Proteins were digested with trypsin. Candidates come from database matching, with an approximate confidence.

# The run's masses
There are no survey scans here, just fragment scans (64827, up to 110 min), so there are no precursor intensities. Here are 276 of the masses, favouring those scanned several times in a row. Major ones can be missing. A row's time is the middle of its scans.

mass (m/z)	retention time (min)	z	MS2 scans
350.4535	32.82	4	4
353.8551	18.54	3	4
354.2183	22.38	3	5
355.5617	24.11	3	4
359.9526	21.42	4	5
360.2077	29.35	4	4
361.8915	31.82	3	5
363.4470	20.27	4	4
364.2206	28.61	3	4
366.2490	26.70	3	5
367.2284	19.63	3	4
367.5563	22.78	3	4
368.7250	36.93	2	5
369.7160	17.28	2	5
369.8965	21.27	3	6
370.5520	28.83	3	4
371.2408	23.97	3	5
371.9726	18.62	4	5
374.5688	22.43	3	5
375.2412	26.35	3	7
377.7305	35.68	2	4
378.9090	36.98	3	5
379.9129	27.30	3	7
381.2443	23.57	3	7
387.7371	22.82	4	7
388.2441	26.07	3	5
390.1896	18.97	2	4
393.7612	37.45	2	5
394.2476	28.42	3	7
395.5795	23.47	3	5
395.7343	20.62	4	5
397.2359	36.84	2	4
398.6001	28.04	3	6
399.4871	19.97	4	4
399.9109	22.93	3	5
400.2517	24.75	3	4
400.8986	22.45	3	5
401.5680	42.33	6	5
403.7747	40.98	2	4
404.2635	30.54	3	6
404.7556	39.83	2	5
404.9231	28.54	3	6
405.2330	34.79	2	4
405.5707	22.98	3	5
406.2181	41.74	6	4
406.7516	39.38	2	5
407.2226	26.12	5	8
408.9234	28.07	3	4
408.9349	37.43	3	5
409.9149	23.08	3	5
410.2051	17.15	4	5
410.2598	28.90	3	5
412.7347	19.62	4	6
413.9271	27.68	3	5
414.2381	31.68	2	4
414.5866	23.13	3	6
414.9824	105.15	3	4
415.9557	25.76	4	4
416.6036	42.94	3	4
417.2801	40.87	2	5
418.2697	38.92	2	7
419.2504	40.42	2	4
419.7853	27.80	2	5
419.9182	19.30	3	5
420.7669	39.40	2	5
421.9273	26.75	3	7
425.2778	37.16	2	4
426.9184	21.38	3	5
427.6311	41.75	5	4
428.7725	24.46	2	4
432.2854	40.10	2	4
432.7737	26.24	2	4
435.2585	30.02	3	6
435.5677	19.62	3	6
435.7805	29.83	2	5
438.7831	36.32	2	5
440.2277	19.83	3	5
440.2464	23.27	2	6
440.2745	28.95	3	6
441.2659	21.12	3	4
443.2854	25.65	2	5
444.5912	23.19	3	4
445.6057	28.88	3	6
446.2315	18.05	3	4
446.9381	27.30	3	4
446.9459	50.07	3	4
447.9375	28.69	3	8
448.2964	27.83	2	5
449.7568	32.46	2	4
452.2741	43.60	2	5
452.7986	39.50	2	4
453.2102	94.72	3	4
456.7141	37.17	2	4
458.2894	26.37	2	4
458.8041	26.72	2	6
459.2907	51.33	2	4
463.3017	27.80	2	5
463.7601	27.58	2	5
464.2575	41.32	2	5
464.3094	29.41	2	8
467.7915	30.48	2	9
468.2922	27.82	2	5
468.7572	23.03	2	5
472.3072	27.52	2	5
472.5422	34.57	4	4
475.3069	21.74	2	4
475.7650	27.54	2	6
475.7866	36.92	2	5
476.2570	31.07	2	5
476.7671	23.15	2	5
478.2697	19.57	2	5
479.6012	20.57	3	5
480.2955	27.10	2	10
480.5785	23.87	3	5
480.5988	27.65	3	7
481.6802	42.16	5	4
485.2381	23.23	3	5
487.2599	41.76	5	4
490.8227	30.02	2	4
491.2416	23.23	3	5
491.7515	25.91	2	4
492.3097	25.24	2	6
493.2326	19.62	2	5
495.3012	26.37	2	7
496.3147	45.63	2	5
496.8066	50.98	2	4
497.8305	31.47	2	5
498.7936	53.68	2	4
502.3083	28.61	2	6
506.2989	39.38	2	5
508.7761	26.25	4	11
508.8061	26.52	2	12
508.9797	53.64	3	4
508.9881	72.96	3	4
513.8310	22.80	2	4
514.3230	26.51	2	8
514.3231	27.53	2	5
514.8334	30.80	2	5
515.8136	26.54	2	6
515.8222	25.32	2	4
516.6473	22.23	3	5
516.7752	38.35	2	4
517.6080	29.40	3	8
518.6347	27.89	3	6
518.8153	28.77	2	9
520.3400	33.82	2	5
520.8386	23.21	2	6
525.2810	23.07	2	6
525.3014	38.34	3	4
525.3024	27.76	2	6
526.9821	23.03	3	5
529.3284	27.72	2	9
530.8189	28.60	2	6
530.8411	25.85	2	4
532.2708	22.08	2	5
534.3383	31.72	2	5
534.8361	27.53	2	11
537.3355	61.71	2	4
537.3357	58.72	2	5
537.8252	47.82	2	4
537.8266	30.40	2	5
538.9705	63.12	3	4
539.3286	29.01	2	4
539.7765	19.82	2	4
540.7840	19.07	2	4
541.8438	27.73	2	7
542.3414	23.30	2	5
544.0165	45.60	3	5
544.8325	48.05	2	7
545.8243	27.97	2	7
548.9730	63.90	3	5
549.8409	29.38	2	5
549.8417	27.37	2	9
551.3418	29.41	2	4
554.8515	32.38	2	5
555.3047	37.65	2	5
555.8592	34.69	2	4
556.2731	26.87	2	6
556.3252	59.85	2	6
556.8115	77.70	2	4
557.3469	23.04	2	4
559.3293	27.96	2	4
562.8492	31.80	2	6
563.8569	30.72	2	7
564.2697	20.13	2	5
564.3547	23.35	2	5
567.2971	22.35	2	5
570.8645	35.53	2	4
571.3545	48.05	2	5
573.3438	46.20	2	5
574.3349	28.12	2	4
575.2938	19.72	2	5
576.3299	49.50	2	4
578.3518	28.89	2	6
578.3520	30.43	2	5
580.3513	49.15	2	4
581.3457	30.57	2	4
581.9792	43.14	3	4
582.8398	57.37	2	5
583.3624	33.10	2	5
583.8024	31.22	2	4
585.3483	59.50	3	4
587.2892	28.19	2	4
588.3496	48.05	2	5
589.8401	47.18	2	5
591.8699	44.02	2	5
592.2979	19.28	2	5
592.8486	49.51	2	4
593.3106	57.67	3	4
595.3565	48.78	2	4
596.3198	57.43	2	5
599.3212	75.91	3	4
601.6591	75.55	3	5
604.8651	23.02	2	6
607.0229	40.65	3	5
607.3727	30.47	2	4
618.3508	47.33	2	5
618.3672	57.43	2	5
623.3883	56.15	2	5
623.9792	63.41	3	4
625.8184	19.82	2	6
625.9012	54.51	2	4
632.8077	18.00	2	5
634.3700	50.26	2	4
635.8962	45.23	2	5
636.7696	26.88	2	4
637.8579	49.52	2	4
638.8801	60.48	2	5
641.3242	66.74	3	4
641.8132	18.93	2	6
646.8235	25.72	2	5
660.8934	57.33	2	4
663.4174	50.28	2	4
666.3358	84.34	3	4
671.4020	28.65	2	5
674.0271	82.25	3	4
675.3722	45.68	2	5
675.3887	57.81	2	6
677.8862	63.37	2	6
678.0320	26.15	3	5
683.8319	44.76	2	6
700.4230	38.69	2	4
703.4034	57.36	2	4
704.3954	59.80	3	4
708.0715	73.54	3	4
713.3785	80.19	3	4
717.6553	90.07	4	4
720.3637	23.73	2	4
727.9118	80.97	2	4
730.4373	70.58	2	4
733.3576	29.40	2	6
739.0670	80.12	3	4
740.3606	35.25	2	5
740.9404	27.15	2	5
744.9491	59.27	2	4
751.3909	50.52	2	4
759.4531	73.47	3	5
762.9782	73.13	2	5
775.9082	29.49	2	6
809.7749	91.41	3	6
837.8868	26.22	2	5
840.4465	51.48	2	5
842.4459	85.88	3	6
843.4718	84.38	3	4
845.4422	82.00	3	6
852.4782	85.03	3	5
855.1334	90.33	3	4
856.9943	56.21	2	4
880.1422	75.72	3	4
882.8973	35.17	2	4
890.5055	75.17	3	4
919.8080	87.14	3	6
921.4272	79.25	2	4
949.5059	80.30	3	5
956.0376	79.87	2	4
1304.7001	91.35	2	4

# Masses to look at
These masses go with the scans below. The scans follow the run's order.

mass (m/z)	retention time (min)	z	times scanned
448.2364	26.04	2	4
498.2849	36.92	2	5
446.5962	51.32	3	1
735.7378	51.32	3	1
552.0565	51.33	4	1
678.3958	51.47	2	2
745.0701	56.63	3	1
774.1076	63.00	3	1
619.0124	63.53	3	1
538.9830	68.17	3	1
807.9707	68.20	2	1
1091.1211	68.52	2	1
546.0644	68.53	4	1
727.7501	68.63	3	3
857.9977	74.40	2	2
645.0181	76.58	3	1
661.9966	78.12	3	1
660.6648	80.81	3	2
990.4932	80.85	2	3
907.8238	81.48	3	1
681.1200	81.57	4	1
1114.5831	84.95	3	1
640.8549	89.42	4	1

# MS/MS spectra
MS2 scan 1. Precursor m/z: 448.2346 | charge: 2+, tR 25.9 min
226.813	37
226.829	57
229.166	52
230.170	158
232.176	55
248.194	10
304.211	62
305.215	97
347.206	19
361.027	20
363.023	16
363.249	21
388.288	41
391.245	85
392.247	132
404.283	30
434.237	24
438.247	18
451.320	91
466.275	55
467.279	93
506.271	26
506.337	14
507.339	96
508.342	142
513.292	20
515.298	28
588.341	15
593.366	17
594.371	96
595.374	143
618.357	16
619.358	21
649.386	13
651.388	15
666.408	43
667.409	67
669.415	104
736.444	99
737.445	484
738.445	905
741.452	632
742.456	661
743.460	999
Fragment annotation: none made
First choice: none found

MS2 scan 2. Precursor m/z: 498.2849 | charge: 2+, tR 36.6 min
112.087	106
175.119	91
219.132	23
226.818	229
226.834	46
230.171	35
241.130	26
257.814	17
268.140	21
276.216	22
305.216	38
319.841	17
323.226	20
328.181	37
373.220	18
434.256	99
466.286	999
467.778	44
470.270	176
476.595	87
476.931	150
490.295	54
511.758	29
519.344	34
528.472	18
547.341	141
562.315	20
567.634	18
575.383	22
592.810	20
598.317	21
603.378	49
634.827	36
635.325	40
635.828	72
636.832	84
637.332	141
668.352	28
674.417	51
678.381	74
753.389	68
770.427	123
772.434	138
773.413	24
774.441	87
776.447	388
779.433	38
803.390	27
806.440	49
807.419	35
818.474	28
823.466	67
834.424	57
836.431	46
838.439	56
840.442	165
Fragment annotation: none made
First choice: not identified

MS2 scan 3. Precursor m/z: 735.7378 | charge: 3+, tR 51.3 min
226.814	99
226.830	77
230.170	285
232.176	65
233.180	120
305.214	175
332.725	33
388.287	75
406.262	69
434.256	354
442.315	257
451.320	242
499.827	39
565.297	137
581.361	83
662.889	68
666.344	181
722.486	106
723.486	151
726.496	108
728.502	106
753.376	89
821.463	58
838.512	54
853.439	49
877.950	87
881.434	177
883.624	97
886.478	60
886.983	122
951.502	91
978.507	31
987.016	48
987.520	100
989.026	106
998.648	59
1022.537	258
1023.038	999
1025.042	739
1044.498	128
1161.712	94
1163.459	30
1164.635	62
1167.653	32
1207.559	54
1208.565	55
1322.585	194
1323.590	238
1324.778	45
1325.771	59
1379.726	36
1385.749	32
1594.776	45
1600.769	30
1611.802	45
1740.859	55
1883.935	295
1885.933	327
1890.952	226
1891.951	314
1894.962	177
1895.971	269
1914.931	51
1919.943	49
Fragment annotation:
305.214  intact tag
406.262  a1
434.256  b1
442.315  y2++
451.320  y1
499.827  y3++
565.297  b2
581.361  y4++
662.889  y5++
666.344  b3
753.376  b4
853.439  a5
877.950  b9++
881.434  b5
883.624  y2
886.478  y9++
886.983  y9++ 13C
998.648  y3
1044.498  b6
1161.712  y4
1207.559  b7
1208.565  b7 13C
1322.585  b8
1323.590  b8 13C
1324.778  y5
1325.771  y5 13C
First choice: [TMTpro]-EMTSQYYDK[TMTpro]K[TMTpro]
Est. probability: 99%

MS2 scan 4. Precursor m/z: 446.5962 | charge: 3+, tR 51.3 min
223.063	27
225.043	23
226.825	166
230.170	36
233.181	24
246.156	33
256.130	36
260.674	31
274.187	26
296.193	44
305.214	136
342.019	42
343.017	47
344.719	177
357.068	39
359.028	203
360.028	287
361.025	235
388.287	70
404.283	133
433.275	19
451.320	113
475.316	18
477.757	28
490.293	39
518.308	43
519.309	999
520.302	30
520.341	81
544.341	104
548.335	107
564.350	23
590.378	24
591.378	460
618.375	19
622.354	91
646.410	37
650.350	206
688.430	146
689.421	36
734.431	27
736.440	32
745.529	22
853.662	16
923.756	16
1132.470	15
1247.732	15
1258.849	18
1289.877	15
Fragment annotation:
260.674  y2++
296.193  y3++
305.214  intact tag
344.719  y4++
404.283  b1
451.320  y1
519.309  b2
520.341  y2
591.378  y3
622.354  a3
650.350  b3
688.430  y4
First choice: [TMTpro]-VDMPAS[Dehydrated]K[TMTpro]
Est. probability: 90%

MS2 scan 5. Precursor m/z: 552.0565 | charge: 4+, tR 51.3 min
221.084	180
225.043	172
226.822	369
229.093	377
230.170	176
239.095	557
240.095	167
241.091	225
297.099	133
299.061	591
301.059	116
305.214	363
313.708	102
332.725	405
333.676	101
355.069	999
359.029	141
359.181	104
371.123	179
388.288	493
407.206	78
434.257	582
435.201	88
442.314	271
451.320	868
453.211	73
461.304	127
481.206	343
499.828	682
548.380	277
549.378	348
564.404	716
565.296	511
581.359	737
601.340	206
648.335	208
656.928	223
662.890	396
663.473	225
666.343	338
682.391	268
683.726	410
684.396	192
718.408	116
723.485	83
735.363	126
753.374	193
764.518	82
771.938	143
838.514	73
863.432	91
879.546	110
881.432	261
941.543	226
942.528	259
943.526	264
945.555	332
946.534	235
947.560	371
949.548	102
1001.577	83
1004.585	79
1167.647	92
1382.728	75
Same neutral mass as scan 3, at another charge and at about the same time. Shared peaks include that scan's b3, b4, b5, y1, y2++, y3++, y4++ and y5++.
Fragment annotation:
305.214  intact tag
434.257  b1
442.314  y2++
451.320  y1
499.828  y3++
565.296  b2
581.359  y4++
648.335  b3-H2O
662.890  y5++
666.343  b3
718.408  y6-NH3++
735.363  b4-H2O
753.374  b4
863.432  b5-H2O
881.432  b5
First choice: [TMTpro]-EMTSQYYDK[TMTpro]K[TMTpro]
Est. probability: 99%

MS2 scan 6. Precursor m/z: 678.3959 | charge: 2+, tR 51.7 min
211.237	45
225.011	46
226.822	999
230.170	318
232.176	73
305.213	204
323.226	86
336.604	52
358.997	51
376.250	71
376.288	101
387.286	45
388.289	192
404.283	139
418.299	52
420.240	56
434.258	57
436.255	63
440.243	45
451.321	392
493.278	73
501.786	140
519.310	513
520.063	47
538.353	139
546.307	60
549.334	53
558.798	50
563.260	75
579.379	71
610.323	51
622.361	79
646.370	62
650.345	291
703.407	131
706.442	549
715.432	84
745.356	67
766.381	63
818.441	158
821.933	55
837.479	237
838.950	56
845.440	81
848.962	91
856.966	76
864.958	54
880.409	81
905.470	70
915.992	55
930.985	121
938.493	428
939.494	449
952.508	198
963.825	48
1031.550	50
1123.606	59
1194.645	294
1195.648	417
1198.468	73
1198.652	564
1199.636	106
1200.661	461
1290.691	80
Compared with scan 4, the neutral mass is about 18.01 Da heavier. Recurring here: that scan's b1, b2, b3 and y1. Moved by the same mass: scan 4's y2 to 538.353, y4 to 706.442.
Fragment annotation:
305.213  intact tag
376.288  a1
404.283  b1
451.321  y1
519.310  b2
538.353  y2
622.361  a3
650.345  b3
706.442  y4
818.441  b5
837.479  y5
905.470  b6
952.508  y6
First choice: [TMTpro]-VDMPASK[TMTpro]
Est. probability: 99%

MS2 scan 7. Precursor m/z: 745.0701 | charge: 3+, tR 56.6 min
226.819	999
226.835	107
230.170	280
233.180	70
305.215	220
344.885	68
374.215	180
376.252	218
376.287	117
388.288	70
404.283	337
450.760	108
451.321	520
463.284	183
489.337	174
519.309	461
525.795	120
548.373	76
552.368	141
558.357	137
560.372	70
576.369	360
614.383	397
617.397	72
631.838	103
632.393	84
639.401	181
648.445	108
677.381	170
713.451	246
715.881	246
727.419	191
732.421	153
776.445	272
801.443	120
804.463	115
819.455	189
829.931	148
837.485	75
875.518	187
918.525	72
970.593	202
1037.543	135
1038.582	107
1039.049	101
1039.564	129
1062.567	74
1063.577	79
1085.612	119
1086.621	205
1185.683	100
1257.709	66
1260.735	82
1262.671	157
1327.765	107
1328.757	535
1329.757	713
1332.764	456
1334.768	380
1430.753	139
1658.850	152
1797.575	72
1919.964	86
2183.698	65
Fragment annotation:
305.215  intact tag
376.252  b1
451.321  y1
489.337  b2
552.368  y2
560.372  b3
617.397  b4
639.401  y3
732.421  b5
801.443  b6-H2O
819.455  b6
918.525  b7
First choice: [TMTpro]-AIAGDSVSGLGTGGM[Oxidation]STK[TMTpro]
Est. probability: 99%

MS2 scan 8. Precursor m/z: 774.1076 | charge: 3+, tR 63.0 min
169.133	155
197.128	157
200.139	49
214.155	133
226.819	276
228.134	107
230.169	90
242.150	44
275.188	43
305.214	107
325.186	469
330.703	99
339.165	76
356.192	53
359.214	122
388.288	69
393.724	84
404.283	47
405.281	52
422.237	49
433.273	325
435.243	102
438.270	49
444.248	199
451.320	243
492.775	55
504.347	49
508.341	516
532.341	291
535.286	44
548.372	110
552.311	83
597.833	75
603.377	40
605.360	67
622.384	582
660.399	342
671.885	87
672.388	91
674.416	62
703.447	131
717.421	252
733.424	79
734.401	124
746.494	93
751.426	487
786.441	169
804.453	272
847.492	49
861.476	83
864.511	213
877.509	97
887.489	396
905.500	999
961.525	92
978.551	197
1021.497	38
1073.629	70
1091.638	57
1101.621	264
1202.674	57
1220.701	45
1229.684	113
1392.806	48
Fragment annotation:
169.133  int. PV-CO
197.128  int. PV
200.139  int. VQ-CO
214.155  int. QL-CO
228.134  int. VQ
242.150  int. QL
305.214  intact tag
325.186  int. PVQ
356.192  int. QLN
405.281  a1
433.273  b1
438.270  int. PVQL
451.320  y1
504.347  a2
508.341  y2
532.341  b2
552.311  int. PVQLN
605.360  y3-NH3
622.384  y3
660.399  b3
717.421  b4
734.401  y4-NH3
751.426  y4
786.441  b5-H2O
804.453  b5
847.492  y5-NH3
864.511  y5
877.509  a6
887.489  b6-H2O
905.500  b6
961.525  y6-NH3
978.551  y6
1073.629  y7-H2O
1091.638  y7
1101.621  b8
1202.674  y8-NH3
1229.684  b9
First choice: [TMTpro]-QVQGSTPVQLNLENGK[TMTpro]
Est. probability: 99%

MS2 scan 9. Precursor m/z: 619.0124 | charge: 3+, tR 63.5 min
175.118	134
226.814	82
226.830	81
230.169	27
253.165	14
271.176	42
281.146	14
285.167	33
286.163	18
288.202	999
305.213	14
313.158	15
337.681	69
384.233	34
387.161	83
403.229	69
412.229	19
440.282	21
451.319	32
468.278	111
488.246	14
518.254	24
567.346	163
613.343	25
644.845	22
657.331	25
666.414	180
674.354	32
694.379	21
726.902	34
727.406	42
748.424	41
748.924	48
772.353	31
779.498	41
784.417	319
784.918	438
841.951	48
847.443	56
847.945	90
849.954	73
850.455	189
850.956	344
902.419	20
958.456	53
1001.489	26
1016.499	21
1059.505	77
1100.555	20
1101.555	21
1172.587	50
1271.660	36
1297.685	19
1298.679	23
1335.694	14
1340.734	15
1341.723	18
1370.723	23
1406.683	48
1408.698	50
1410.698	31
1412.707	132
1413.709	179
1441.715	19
Fragment annotation:
175.118  y1
271.176  y2-NH3
288.202  y2
305.213  intact tag
337.681  y5++
387.161  int. DRD
403.229  y3
440.282  a1
468.278  b1
488.246  y8++
518.254  y4
567.346  b2
613.343  precursor-NH3+++
644.845  y11++
657.331  y5-NH3
666.414  b3
674.354  y5
694.379  y12++
726.902  b10++
727.406  b10++ 13C
772.353  y6-NH3
779.498  b4
784.417  b11++
784.918  b11++ 13C
958.456  y8-NH3
1059.505  y9-NH3
1172.587  y10-NH3
1271.660  y11-NH3
1370.723  y12-NH3
First choice: [TMTpro]-YVVITSVDRDDLR
Est. probability: 99%

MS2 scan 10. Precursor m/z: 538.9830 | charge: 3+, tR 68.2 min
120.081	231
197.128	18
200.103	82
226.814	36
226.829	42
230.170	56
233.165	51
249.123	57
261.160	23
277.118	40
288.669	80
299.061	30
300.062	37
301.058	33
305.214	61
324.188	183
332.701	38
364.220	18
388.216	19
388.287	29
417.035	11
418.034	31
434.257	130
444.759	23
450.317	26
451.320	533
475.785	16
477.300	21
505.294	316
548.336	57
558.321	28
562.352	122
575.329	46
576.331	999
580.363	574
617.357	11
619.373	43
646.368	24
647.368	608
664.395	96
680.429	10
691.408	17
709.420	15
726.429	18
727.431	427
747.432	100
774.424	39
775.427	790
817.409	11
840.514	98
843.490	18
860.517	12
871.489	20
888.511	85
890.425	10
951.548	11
Fragment annotation:
120.081  immonium F
200.103  int. AQ
233.165  int. LF-CO
249.123  int. FE-CO
261.160  int. LF
277.118  int. FE
305.214  intact tag
364.220  y3++
434.257  b1
451.320  y1
475.785  y5-H2O++
477.300  a2
505.294  b2
548.336  a3
558.321  b3-H2O
562.352  y2-H2O
576.331  b3
580.363  y2
619.373  a4
647.368  b4
709.420  y3-H2O
727.431  y3
747.432  a5
775.427  b5
840.514  y4
860.517  a6
871.489  b6-NH3
888.511  b6
951.548  y5-NH3
First choice: [TMTpro]-EAAAQLFEK[TMTpro]
Est. probability: 99%

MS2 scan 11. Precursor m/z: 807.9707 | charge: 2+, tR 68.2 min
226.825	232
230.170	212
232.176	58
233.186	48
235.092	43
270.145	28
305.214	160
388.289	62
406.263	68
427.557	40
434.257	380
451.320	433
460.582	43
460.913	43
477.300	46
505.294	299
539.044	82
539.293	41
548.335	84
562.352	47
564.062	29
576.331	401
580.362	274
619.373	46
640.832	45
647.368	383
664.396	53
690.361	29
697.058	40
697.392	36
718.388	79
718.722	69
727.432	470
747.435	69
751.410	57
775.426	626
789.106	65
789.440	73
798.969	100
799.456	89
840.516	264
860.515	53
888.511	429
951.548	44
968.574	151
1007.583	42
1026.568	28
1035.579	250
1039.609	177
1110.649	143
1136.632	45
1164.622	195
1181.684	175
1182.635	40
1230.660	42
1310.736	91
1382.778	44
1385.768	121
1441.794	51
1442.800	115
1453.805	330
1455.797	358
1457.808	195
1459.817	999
The same neutral mass as scan 10, at another charge and at about the same time. The peaks in common include that scan's b3, b4, b5, b6, y1, y2, y3 and y4.
Fragment annotation:
305.214  intact tag
406.263  a1
434.257  b1
451.320  y1
477.300  a2
505.294  b2
548.335  a3
562.352  y2-H2O
576.331  b3
580.362  y2
619.373  a4
647.368  b4
727.432  y3
747.435  a5
775.426  b5
798.969  precursor-H2O++
799.456  precursor-NH3++
840.516  y4
860.515  a6
888.511  b6
951.548  y5-NH3
968.574  y5
1007.583  a7
1035.579  b7
1039.609  y6
1110.649  y7
1136.632  a8
1164.622  b8
1181.684  y8
First choice: [TMTpro]-EAAAQLFEK[TMTpro]
Est. probability: 99%

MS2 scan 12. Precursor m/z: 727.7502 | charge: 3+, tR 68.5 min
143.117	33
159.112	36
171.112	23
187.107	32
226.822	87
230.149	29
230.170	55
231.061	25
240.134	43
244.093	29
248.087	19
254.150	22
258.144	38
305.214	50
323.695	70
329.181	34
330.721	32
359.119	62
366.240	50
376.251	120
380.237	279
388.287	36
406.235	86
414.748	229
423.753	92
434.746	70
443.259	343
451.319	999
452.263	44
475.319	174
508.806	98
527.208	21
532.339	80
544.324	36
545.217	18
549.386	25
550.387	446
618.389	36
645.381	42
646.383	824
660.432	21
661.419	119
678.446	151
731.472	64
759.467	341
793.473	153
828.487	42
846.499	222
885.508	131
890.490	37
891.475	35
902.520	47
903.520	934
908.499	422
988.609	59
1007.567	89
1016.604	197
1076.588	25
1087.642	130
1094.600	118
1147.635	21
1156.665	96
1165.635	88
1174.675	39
Fragment annotation:
143.117  int. GI-CO
159.112  int. SV-CO
171.112  int. GI
187.107  int. SV
231.061  int. DD
240.134  int. ISG-H2O
244.093  int. DQ
258.144  int. ISG
305.214  intact tag
329.181  int. SGIA
359.119  int. DDQ
376.251  b1
451.319  y1
475.319  b2
532.339  b3
550.387  y2
618.389  a4
646.383  b4
660.432  y3-H2O
661.419  y3-NH3
678.446  y3
731.472  a5
759.467  b5
793.473  y4
828.487  b6-H2O
846.499  b6
885.508  b7-H2O
890.490  y5-H2O
891.475  y5-NH3
903.520  b7
908.499  y5
988.609  a8
1007.567  y6
1016.604  b8
1076.588  y7-H2O
1087.642  b9
1094.600  y7
1147.635  y8-H2O
1156.665  b10-H2O
1165.635  y8
1174.675  b10
First choice: [TMTpro]-AVGNISGIASVDDQVK[TMTpro]
Est. probability: 99%

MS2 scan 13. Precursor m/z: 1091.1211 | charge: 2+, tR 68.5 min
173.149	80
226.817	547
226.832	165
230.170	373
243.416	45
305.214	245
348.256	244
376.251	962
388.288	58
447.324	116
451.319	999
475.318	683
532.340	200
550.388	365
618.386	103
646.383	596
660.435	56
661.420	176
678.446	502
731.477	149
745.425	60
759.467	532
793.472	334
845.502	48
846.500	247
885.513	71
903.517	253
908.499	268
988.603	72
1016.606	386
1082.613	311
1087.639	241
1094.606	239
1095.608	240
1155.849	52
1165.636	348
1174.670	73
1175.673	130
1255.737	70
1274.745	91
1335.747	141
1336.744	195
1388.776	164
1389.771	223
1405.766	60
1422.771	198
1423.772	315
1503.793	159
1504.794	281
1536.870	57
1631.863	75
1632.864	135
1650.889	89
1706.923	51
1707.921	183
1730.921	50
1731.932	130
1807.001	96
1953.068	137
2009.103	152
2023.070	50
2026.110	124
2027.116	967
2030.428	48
The same neutral mass as scan 12, at another charge and at about the same time. Shared peaks include that scan's b10, y1, y2, y3, y4, y5, y7 and y8.
Fragment annotation:
305.214  intact tag
348.256  a1
376.251  b1
447.324  a2
451.319  y1
475.318  b2
532.340  b3
550.388  y2
618.386  a4
646.383  b4
660.435  y3-H2O
661.420  y3-NH3
678.446  y3
731.477  a5
759.467  b5
793.472  y4
846.500  b6
885.513  b7-H2O
903.517  b7
908.499  y5
988.603  a8
1016.606  b8
1082.613  precursor-NH3++
1087.639  b9
1094.606  y7
1095.608  y7 13C
1165.636  y8
1174.670  b10
1255.737  b11-H2O
1335.747  y10
1336.744  y10 13C
1388.776  b12
1389.771  b12 13C
1422.771  y11
1423.772  y11 13C
1503.793  b13
1504.794  b13 13C
1631.863  b14
1632.864  y13-NH3
1706.923  y14
1730.921  b15
First choice: [TMTpro]-AVGNISGIASVDDQVK[TMTpro]
Est. probability: 99%

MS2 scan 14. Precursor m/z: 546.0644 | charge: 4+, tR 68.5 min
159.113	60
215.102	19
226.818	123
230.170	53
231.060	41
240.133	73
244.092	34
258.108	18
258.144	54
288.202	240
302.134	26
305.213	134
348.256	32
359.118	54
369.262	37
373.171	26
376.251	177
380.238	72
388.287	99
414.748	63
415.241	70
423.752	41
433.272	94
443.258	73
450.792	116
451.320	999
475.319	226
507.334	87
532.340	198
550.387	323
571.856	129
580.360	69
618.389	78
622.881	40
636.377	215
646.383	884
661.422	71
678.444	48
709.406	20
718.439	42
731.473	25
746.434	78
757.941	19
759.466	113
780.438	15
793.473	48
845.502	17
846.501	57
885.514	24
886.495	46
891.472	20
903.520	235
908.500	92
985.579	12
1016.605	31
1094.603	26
The same neutral mass as scan 12, at another charge and at about the same time. Shared peaks include scan 12's b7, b8, y1, y2, y3, y4, y5 and y7.
Fragment annotation:
215.102  int. VD
231.060  int. DD
240.133  int. ISG-H2O
244.092  int. DQ
258.144  int. ISG
302.134  int. SVD
305.213  intact tag
348.256  a1
359.118  int. DDQ
373.171  int. ASVD
376.251  b1
451.320  y1
475.319  b2
532.340  b3
550.387  y2
618.389  a4
646.383  b4
661.422  y3-NH3
678.444  y3
731.473  a5
759.466  b5
793.473  y4
846.501  b6
885.514  b7-H2O
886.495  b7-NH3
891.472  y5-NH3
903.520  b7
908.500  y5
1016.605  b8
1094.603  y7
First choice: [TMTpro]-AVGNISGIASVDDQVK[TMTpro]
Est. probability: 99%

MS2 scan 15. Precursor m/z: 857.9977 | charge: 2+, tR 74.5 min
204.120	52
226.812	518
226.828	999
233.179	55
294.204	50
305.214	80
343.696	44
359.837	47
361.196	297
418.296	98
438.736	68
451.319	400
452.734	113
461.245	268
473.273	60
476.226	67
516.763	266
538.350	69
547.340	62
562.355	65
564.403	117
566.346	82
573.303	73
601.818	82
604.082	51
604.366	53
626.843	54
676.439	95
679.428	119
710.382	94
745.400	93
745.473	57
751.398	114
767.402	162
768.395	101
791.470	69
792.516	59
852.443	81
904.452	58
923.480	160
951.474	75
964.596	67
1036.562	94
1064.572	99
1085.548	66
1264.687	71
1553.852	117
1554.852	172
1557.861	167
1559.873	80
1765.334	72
Fragment annotation:
305.214  intact tag
418.296  b1
451.319  y1
547.340  b2
566.346  y2
679.428  y3
792.516  y4
852.443  b5
923.480  b6
1036.562  b7
First choice: [TMTpro]-IESSMAIIDK[TMTpro]
Est. probability: 99%

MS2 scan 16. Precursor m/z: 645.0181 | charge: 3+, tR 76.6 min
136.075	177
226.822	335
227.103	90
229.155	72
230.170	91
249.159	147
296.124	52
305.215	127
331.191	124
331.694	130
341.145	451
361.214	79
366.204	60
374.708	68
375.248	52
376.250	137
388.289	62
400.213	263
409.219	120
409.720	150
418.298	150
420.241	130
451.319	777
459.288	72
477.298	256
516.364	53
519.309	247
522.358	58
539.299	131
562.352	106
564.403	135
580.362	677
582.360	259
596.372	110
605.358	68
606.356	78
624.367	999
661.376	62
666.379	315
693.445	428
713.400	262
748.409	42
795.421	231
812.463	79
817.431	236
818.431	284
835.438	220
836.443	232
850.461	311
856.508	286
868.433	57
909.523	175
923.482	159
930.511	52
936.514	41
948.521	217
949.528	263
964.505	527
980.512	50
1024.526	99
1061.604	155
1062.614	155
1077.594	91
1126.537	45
Fragment annotation:
305.215  intact tag
420.241  b1
451.319  y1
519.309  b2
582.360  y2
666.379  b3
713.400  y3
748.409  y10-H2O++
795.421  b4
812.463  y4
909.523  y5
923.482  b5
1024.526  b6
First choice: [TMTpro]-DVFEQTPVMMK[TMTpro]
Est. probability: 99%
Looks chimeric with: [TMTpro]-ATQGSSLLIP (2+, m/z 645.88): y2 229.155, b2 477.298, b3 605.358, b6 836.443, b7 949.528, b8 1062.614

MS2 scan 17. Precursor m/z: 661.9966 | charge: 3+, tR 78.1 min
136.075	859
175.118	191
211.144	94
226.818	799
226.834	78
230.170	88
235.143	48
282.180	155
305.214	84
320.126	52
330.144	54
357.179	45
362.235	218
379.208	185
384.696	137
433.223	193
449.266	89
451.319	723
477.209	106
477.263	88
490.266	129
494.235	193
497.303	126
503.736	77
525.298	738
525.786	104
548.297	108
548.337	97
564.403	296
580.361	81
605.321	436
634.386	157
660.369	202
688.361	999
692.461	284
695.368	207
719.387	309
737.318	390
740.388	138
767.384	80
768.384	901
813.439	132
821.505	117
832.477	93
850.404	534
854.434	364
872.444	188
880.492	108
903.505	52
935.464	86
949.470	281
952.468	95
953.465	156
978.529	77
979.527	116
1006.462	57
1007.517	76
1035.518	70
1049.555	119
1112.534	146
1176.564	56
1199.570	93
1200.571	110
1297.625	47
Fragment annotation:
136.075  immonium Y
175.118  y1
305.214  intact tag
320.126  int. EW[Trp->Kynurenin]
357.179  int. LNE
362.235  b1
477.209  y3-NH3
490.266  int. YVLN
494.235  y3
497.303  a2
525.298  b2
660.369  a3
688.361  b3
737.318  y5
850.404  y6
854.434  b5-H2O
872.444  b5
949.470  y7
1112.534  y8
1199.570  y9
1200.571  y9 13C
First choice: [TMTpro]-GYYPSYVLNEW[Trp->Kynurenin]ER
Est. probability: 90%

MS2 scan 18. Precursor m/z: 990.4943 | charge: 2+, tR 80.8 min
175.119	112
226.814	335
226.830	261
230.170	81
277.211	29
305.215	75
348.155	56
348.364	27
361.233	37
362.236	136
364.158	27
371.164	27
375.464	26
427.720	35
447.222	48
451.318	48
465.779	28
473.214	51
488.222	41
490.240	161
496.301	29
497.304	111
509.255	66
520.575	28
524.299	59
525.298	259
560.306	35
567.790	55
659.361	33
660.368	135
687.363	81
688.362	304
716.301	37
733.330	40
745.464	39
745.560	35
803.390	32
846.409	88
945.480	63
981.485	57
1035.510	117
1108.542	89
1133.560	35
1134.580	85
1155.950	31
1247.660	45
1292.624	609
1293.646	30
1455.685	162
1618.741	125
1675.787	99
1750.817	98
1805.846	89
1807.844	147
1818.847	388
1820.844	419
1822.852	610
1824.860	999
Against scan 17, the neutral mass is about 3.99 Da lighter. The peaks in common include that scan's b1, b2, b3 and y1. Shifted by that mass: scan 17's y3 to 490.240, y5 to 733.330, y6 to 846.409, y7 to 945.480, y8 to 1108.542.
Fragment annotation:
175.119  y1
305.215  intact tag
348.155  int. YPS
362.236  b1
447.222  int. PSYV
473.214  y3-NH3
490.240  y3
497.304  a2
525.298  b2
560.306  int. PSYVL
660.368  a3
688.362  b3
716.301  y5-NH3
733.330  y5
846.409  y6
945.480  y7
981.485  precursor-H2O++
1035.510  b6
1108.542  y8
1134.580  b7
1247.660  b8
1292.624  y10
1455.685  y11
1618.741  y12
First choice: [TMTpro]-GYYPSYVLNEWER
Est. probability: 99%

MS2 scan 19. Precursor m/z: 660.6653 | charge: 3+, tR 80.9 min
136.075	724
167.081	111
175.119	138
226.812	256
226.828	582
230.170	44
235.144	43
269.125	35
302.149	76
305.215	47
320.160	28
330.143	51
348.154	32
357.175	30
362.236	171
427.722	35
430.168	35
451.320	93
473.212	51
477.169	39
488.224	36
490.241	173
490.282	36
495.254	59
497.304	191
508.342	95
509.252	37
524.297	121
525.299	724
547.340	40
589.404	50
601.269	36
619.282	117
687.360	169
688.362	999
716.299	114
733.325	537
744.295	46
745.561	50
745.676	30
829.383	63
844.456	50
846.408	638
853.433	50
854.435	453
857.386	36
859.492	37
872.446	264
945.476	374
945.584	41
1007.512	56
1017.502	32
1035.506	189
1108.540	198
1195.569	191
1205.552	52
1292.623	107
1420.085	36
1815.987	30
The same neutral mass as scan 18, in a different charge state and at about the same time. The peaks in common include that scan's b6, y1, y3, y5, y6, y7, y8 and y10.
Fragment annotation:
136.075  immonium Y
175.119  y1
305.215  intact tag
330.143  int. YPS-H2O
348.154  int. YPS
357.175  int. LNE
362.236  b1
430.168  int. NEW
473.212  y3-NH3
490.241  y3
497.304  a2
525.299  b2
601.269  y4-H2O
619.282  y4
688.362  b3
716.299  y5-NH3
733.325  y5
829.383  y6-NH3
844.456  a5
846.408  y6
854.435  b5-H2O
872.446  b5
945.476  y7
1007.512  a6
1017.502  b6-H2O
1035.506  b6
1108.540  y8
1195.569  y9
1292.623  y10
First choice: [TMTpro]-GYYPSYVLNEWER
Est. probability: 99%

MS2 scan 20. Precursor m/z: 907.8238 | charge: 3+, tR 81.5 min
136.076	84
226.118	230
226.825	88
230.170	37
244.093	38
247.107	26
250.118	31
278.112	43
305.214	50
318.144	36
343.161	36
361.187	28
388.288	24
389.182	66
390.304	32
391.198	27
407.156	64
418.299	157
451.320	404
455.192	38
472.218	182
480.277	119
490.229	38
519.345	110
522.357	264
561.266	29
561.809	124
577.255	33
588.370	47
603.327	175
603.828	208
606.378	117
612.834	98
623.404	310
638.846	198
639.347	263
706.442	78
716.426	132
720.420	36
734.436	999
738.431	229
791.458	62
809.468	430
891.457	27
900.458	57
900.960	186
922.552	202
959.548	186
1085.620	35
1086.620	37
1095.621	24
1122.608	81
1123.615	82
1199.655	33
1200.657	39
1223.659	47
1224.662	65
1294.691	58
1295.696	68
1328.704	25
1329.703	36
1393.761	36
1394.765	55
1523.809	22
Fragment annotation:
136.076  immonium Y
226.118  int. QP
244.093  int. EN
250.118  int. NY-CO
278.112  int. NY
305.214  intact tag
343.161  int. VEN
389.182  int. PQY
390.304  a1
391.198  int. NYI
407.156  int. ENY
418.299  b1
451.320  y1
490.229  int. PQYT
519.345  b2
522.357  y2
561.266  int. PQYTA
588.370  b3-H2O
606.378  b3
623.404  y3
706.442  a4
716.426  b4-H2O
720.420  y4-H2O
734.436  b4
738.431  y4
791.458  y5-H2O
809.468  y5
922.552  y6
959.548  b6
1085.620  y7
1086.620  y7 13C
1122.608  b7
1123.615  b7 13C
1199.655  y8
1200.657  y8 13C
1223.659  b8
1224.662  b8 13C
1294.691  b9
1295.696  b9 13C
1328.704  y9
1329.703  y9 13C
1393.761  b10
1394.765  b10 13C
First choice: [TMTpro]-ITSQPQYTAVENYIADTAK[TMTpro]
Est. probability: 99%

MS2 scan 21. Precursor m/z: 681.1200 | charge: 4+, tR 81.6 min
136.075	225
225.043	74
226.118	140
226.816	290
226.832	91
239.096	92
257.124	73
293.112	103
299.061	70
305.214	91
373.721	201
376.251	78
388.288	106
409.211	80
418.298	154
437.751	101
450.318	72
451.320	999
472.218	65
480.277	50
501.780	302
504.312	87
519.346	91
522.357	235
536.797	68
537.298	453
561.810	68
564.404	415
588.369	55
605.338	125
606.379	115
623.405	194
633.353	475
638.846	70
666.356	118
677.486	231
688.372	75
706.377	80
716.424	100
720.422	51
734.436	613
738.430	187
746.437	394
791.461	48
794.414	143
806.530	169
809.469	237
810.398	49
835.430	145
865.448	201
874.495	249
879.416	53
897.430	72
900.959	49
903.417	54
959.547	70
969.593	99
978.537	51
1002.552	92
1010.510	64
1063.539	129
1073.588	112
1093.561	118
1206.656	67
The same neutral mass as scan 20, in a different charge state and at about the same time. Shared peaks include that scan's b3, b4, b6, y1, y2, y3, y4 and y5.
Fragment annotation:
136.075  immonium Y
305.214  intact tag
418.298  b1
451.320  y1
519.346  b2
522.357  y2
588.369  b3-H2O
606.379  b3
623.405  y3
716.424  b4-H2O
720.422  y4-H2O
734.436  b4
738.430  y4
791.461  y5-H2O
809.469  y5
959.547  b6
First choice: [TMTpro]-ITSQPQYTAVENYIADTAK[TMTpro]
Est. probability: 99%
Looks chimeric with: [TMTpro]-AQEIQQAYELIK[TMTpro] (3+, m/z 681.40): b2 504.312, y2 564.404, b3 633.353, y3 677.486, b4 746.437, y4 806.530, b5 874.495, y5 969.593, b6 1002.552, b7 1073.588

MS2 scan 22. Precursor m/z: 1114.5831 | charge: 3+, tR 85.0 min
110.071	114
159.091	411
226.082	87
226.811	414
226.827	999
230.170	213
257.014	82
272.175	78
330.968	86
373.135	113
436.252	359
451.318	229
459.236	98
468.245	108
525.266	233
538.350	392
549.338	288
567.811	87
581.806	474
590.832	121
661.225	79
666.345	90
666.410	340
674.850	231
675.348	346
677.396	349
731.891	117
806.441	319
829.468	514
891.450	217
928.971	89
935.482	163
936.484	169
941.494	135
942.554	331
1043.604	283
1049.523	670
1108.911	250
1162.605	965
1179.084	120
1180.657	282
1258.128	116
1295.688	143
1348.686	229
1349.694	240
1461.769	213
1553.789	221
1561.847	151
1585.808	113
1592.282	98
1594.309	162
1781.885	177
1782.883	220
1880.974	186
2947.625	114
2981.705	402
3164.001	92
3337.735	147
Fragment annotation:
110.071  immonium H
159.091  immonium W
373.135  int. EEN
436.252  b1
451.318  y1
538.350  y2
549.338  b2
590.832  y7++
666.410  y3
675.348  y9-NH3++
677.396  b3
806.441  b4
829.468  y4
891.450  y14++
935.482  b5
936.484  b5 13C
942.554  y5
1043.604  y6
1049.523  b6
1108.911  precursor-NH3+++
1162.605  b7
1180.657  y7
1295.688  y8
1348.686  b8
1349.694  y9-NH3
1461.769  b9
1781.885  y14
1782.883  y14 13C
1880.974  y15
First choice: [TMTpro]-MLQEENIWIVGTAGEADHTLYQSK[TMTpro]
Est. probability: 99%

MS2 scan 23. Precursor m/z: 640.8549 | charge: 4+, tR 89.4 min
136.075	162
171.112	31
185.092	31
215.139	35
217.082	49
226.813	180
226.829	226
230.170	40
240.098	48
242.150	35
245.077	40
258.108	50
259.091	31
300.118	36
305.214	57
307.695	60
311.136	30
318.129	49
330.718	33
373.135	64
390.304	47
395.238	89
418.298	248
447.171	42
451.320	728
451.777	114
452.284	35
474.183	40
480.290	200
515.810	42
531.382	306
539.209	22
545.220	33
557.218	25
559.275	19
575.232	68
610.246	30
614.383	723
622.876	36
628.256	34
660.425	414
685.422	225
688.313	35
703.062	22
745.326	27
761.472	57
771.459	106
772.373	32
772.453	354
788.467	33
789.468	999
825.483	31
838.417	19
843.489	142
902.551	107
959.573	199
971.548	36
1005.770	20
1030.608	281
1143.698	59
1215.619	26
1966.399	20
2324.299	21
Fragment annotation:
136.075  immonium Y
171.112  int. LG
215.139  int. IT
217.082  int. TD
240.098  int. EQ-H2O
242.150  int. LGA
245.077  int. DE
258.108  int. EQ
259.091  int. EE
300.118  int. TTD-H2O
305.214  intact tag
307.695  y2++
318.129  int. TTD
373.135  int. DEQ
390.304  a1
418.298  b1
447.171  int. TTDE
451.320  y1
474.183  int. TDEQ
531.382  b2
614.383  y2
660.425  b3
685.422  y3
761.472  a4
771.459  b4-H2O
772.453  y4
789.468  b4
825.483  y5-H2O
843.489  y5
902.551  b5
959.573  b6
971.548  y6
1030.608  b7
1143.698  b8
1215.619  y8
First choice: [TMTpro]-LLEELGAITTDEQASAYK[TMTpro]
Est. probability: 99%

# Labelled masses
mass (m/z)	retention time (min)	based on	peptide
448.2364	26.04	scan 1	unknown
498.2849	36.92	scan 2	unknown
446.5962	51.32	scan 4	[TMTpro]-VDMPAS[Dehydrated]K[TMTpro]
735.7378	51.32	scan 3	[TMTpro]-EMTSQYYDK[TMTpro]K[TMTpro]
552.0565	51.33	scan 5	[TMTpro]-EMTSQYYDK[TMTpro]K[TMTpro]
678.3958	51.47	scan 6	[TMTpro]-VDMPASK[TMTpro]
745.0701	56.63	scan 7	[TMTpro]-AIAGDSVSGLGTGGM[Oxidation]STK[TMTpro]
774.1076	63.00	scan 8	[TMTpro]-QVQGSTPVQLNLENGK[TMTpro]
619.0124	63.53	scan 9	[TMTpro]-YVVITSVDRDDLR
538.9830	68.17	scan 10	[TMTpro]-EAAAQLFEK[TMTpro]
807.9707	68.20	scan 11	[TMTpro]-EAAAQLFEK[TMTpro]
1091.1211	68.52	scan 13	[TMTpro]-AVGNISGIASVDDQVK[TMTpro]
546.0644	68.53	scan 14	[TMTpro]-AVGNISGIASVDDQVK[TMTpro]
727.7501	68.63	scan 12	[TMTpro]-AVGNISGIASVDDQVK[TMTpro]
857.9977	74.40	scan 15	[TMTpro]-IESSMAIIDK[TMTpro]
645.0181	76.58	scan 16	[TMTpro]-DVFEQTPVMMK[TMTpro]
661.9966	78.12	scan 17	[TMTpro]-GYYPSYVLNEW[Trp->Kynurenin]ER
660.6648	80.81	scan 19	[TMTpro]-GYYPSYVLNEWER
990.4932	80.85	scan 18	[TMTpro]-GYYPSYVLNEWER
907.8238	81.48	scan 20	[TMTpro]-ITSQPQYTAVENYIADTAK[TMTpro]
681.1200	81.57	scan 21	[TMTpro]-ITSQPQYTAVENYIADTAK[TMTpro]
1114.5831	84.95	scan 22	[TMTpro]-MLQEENIWIVGTAGEADHTLYQSK[TMTpro]
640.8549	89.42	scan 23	[TMTpro]-LLEELGAITTDEQASAYK[TMTpro]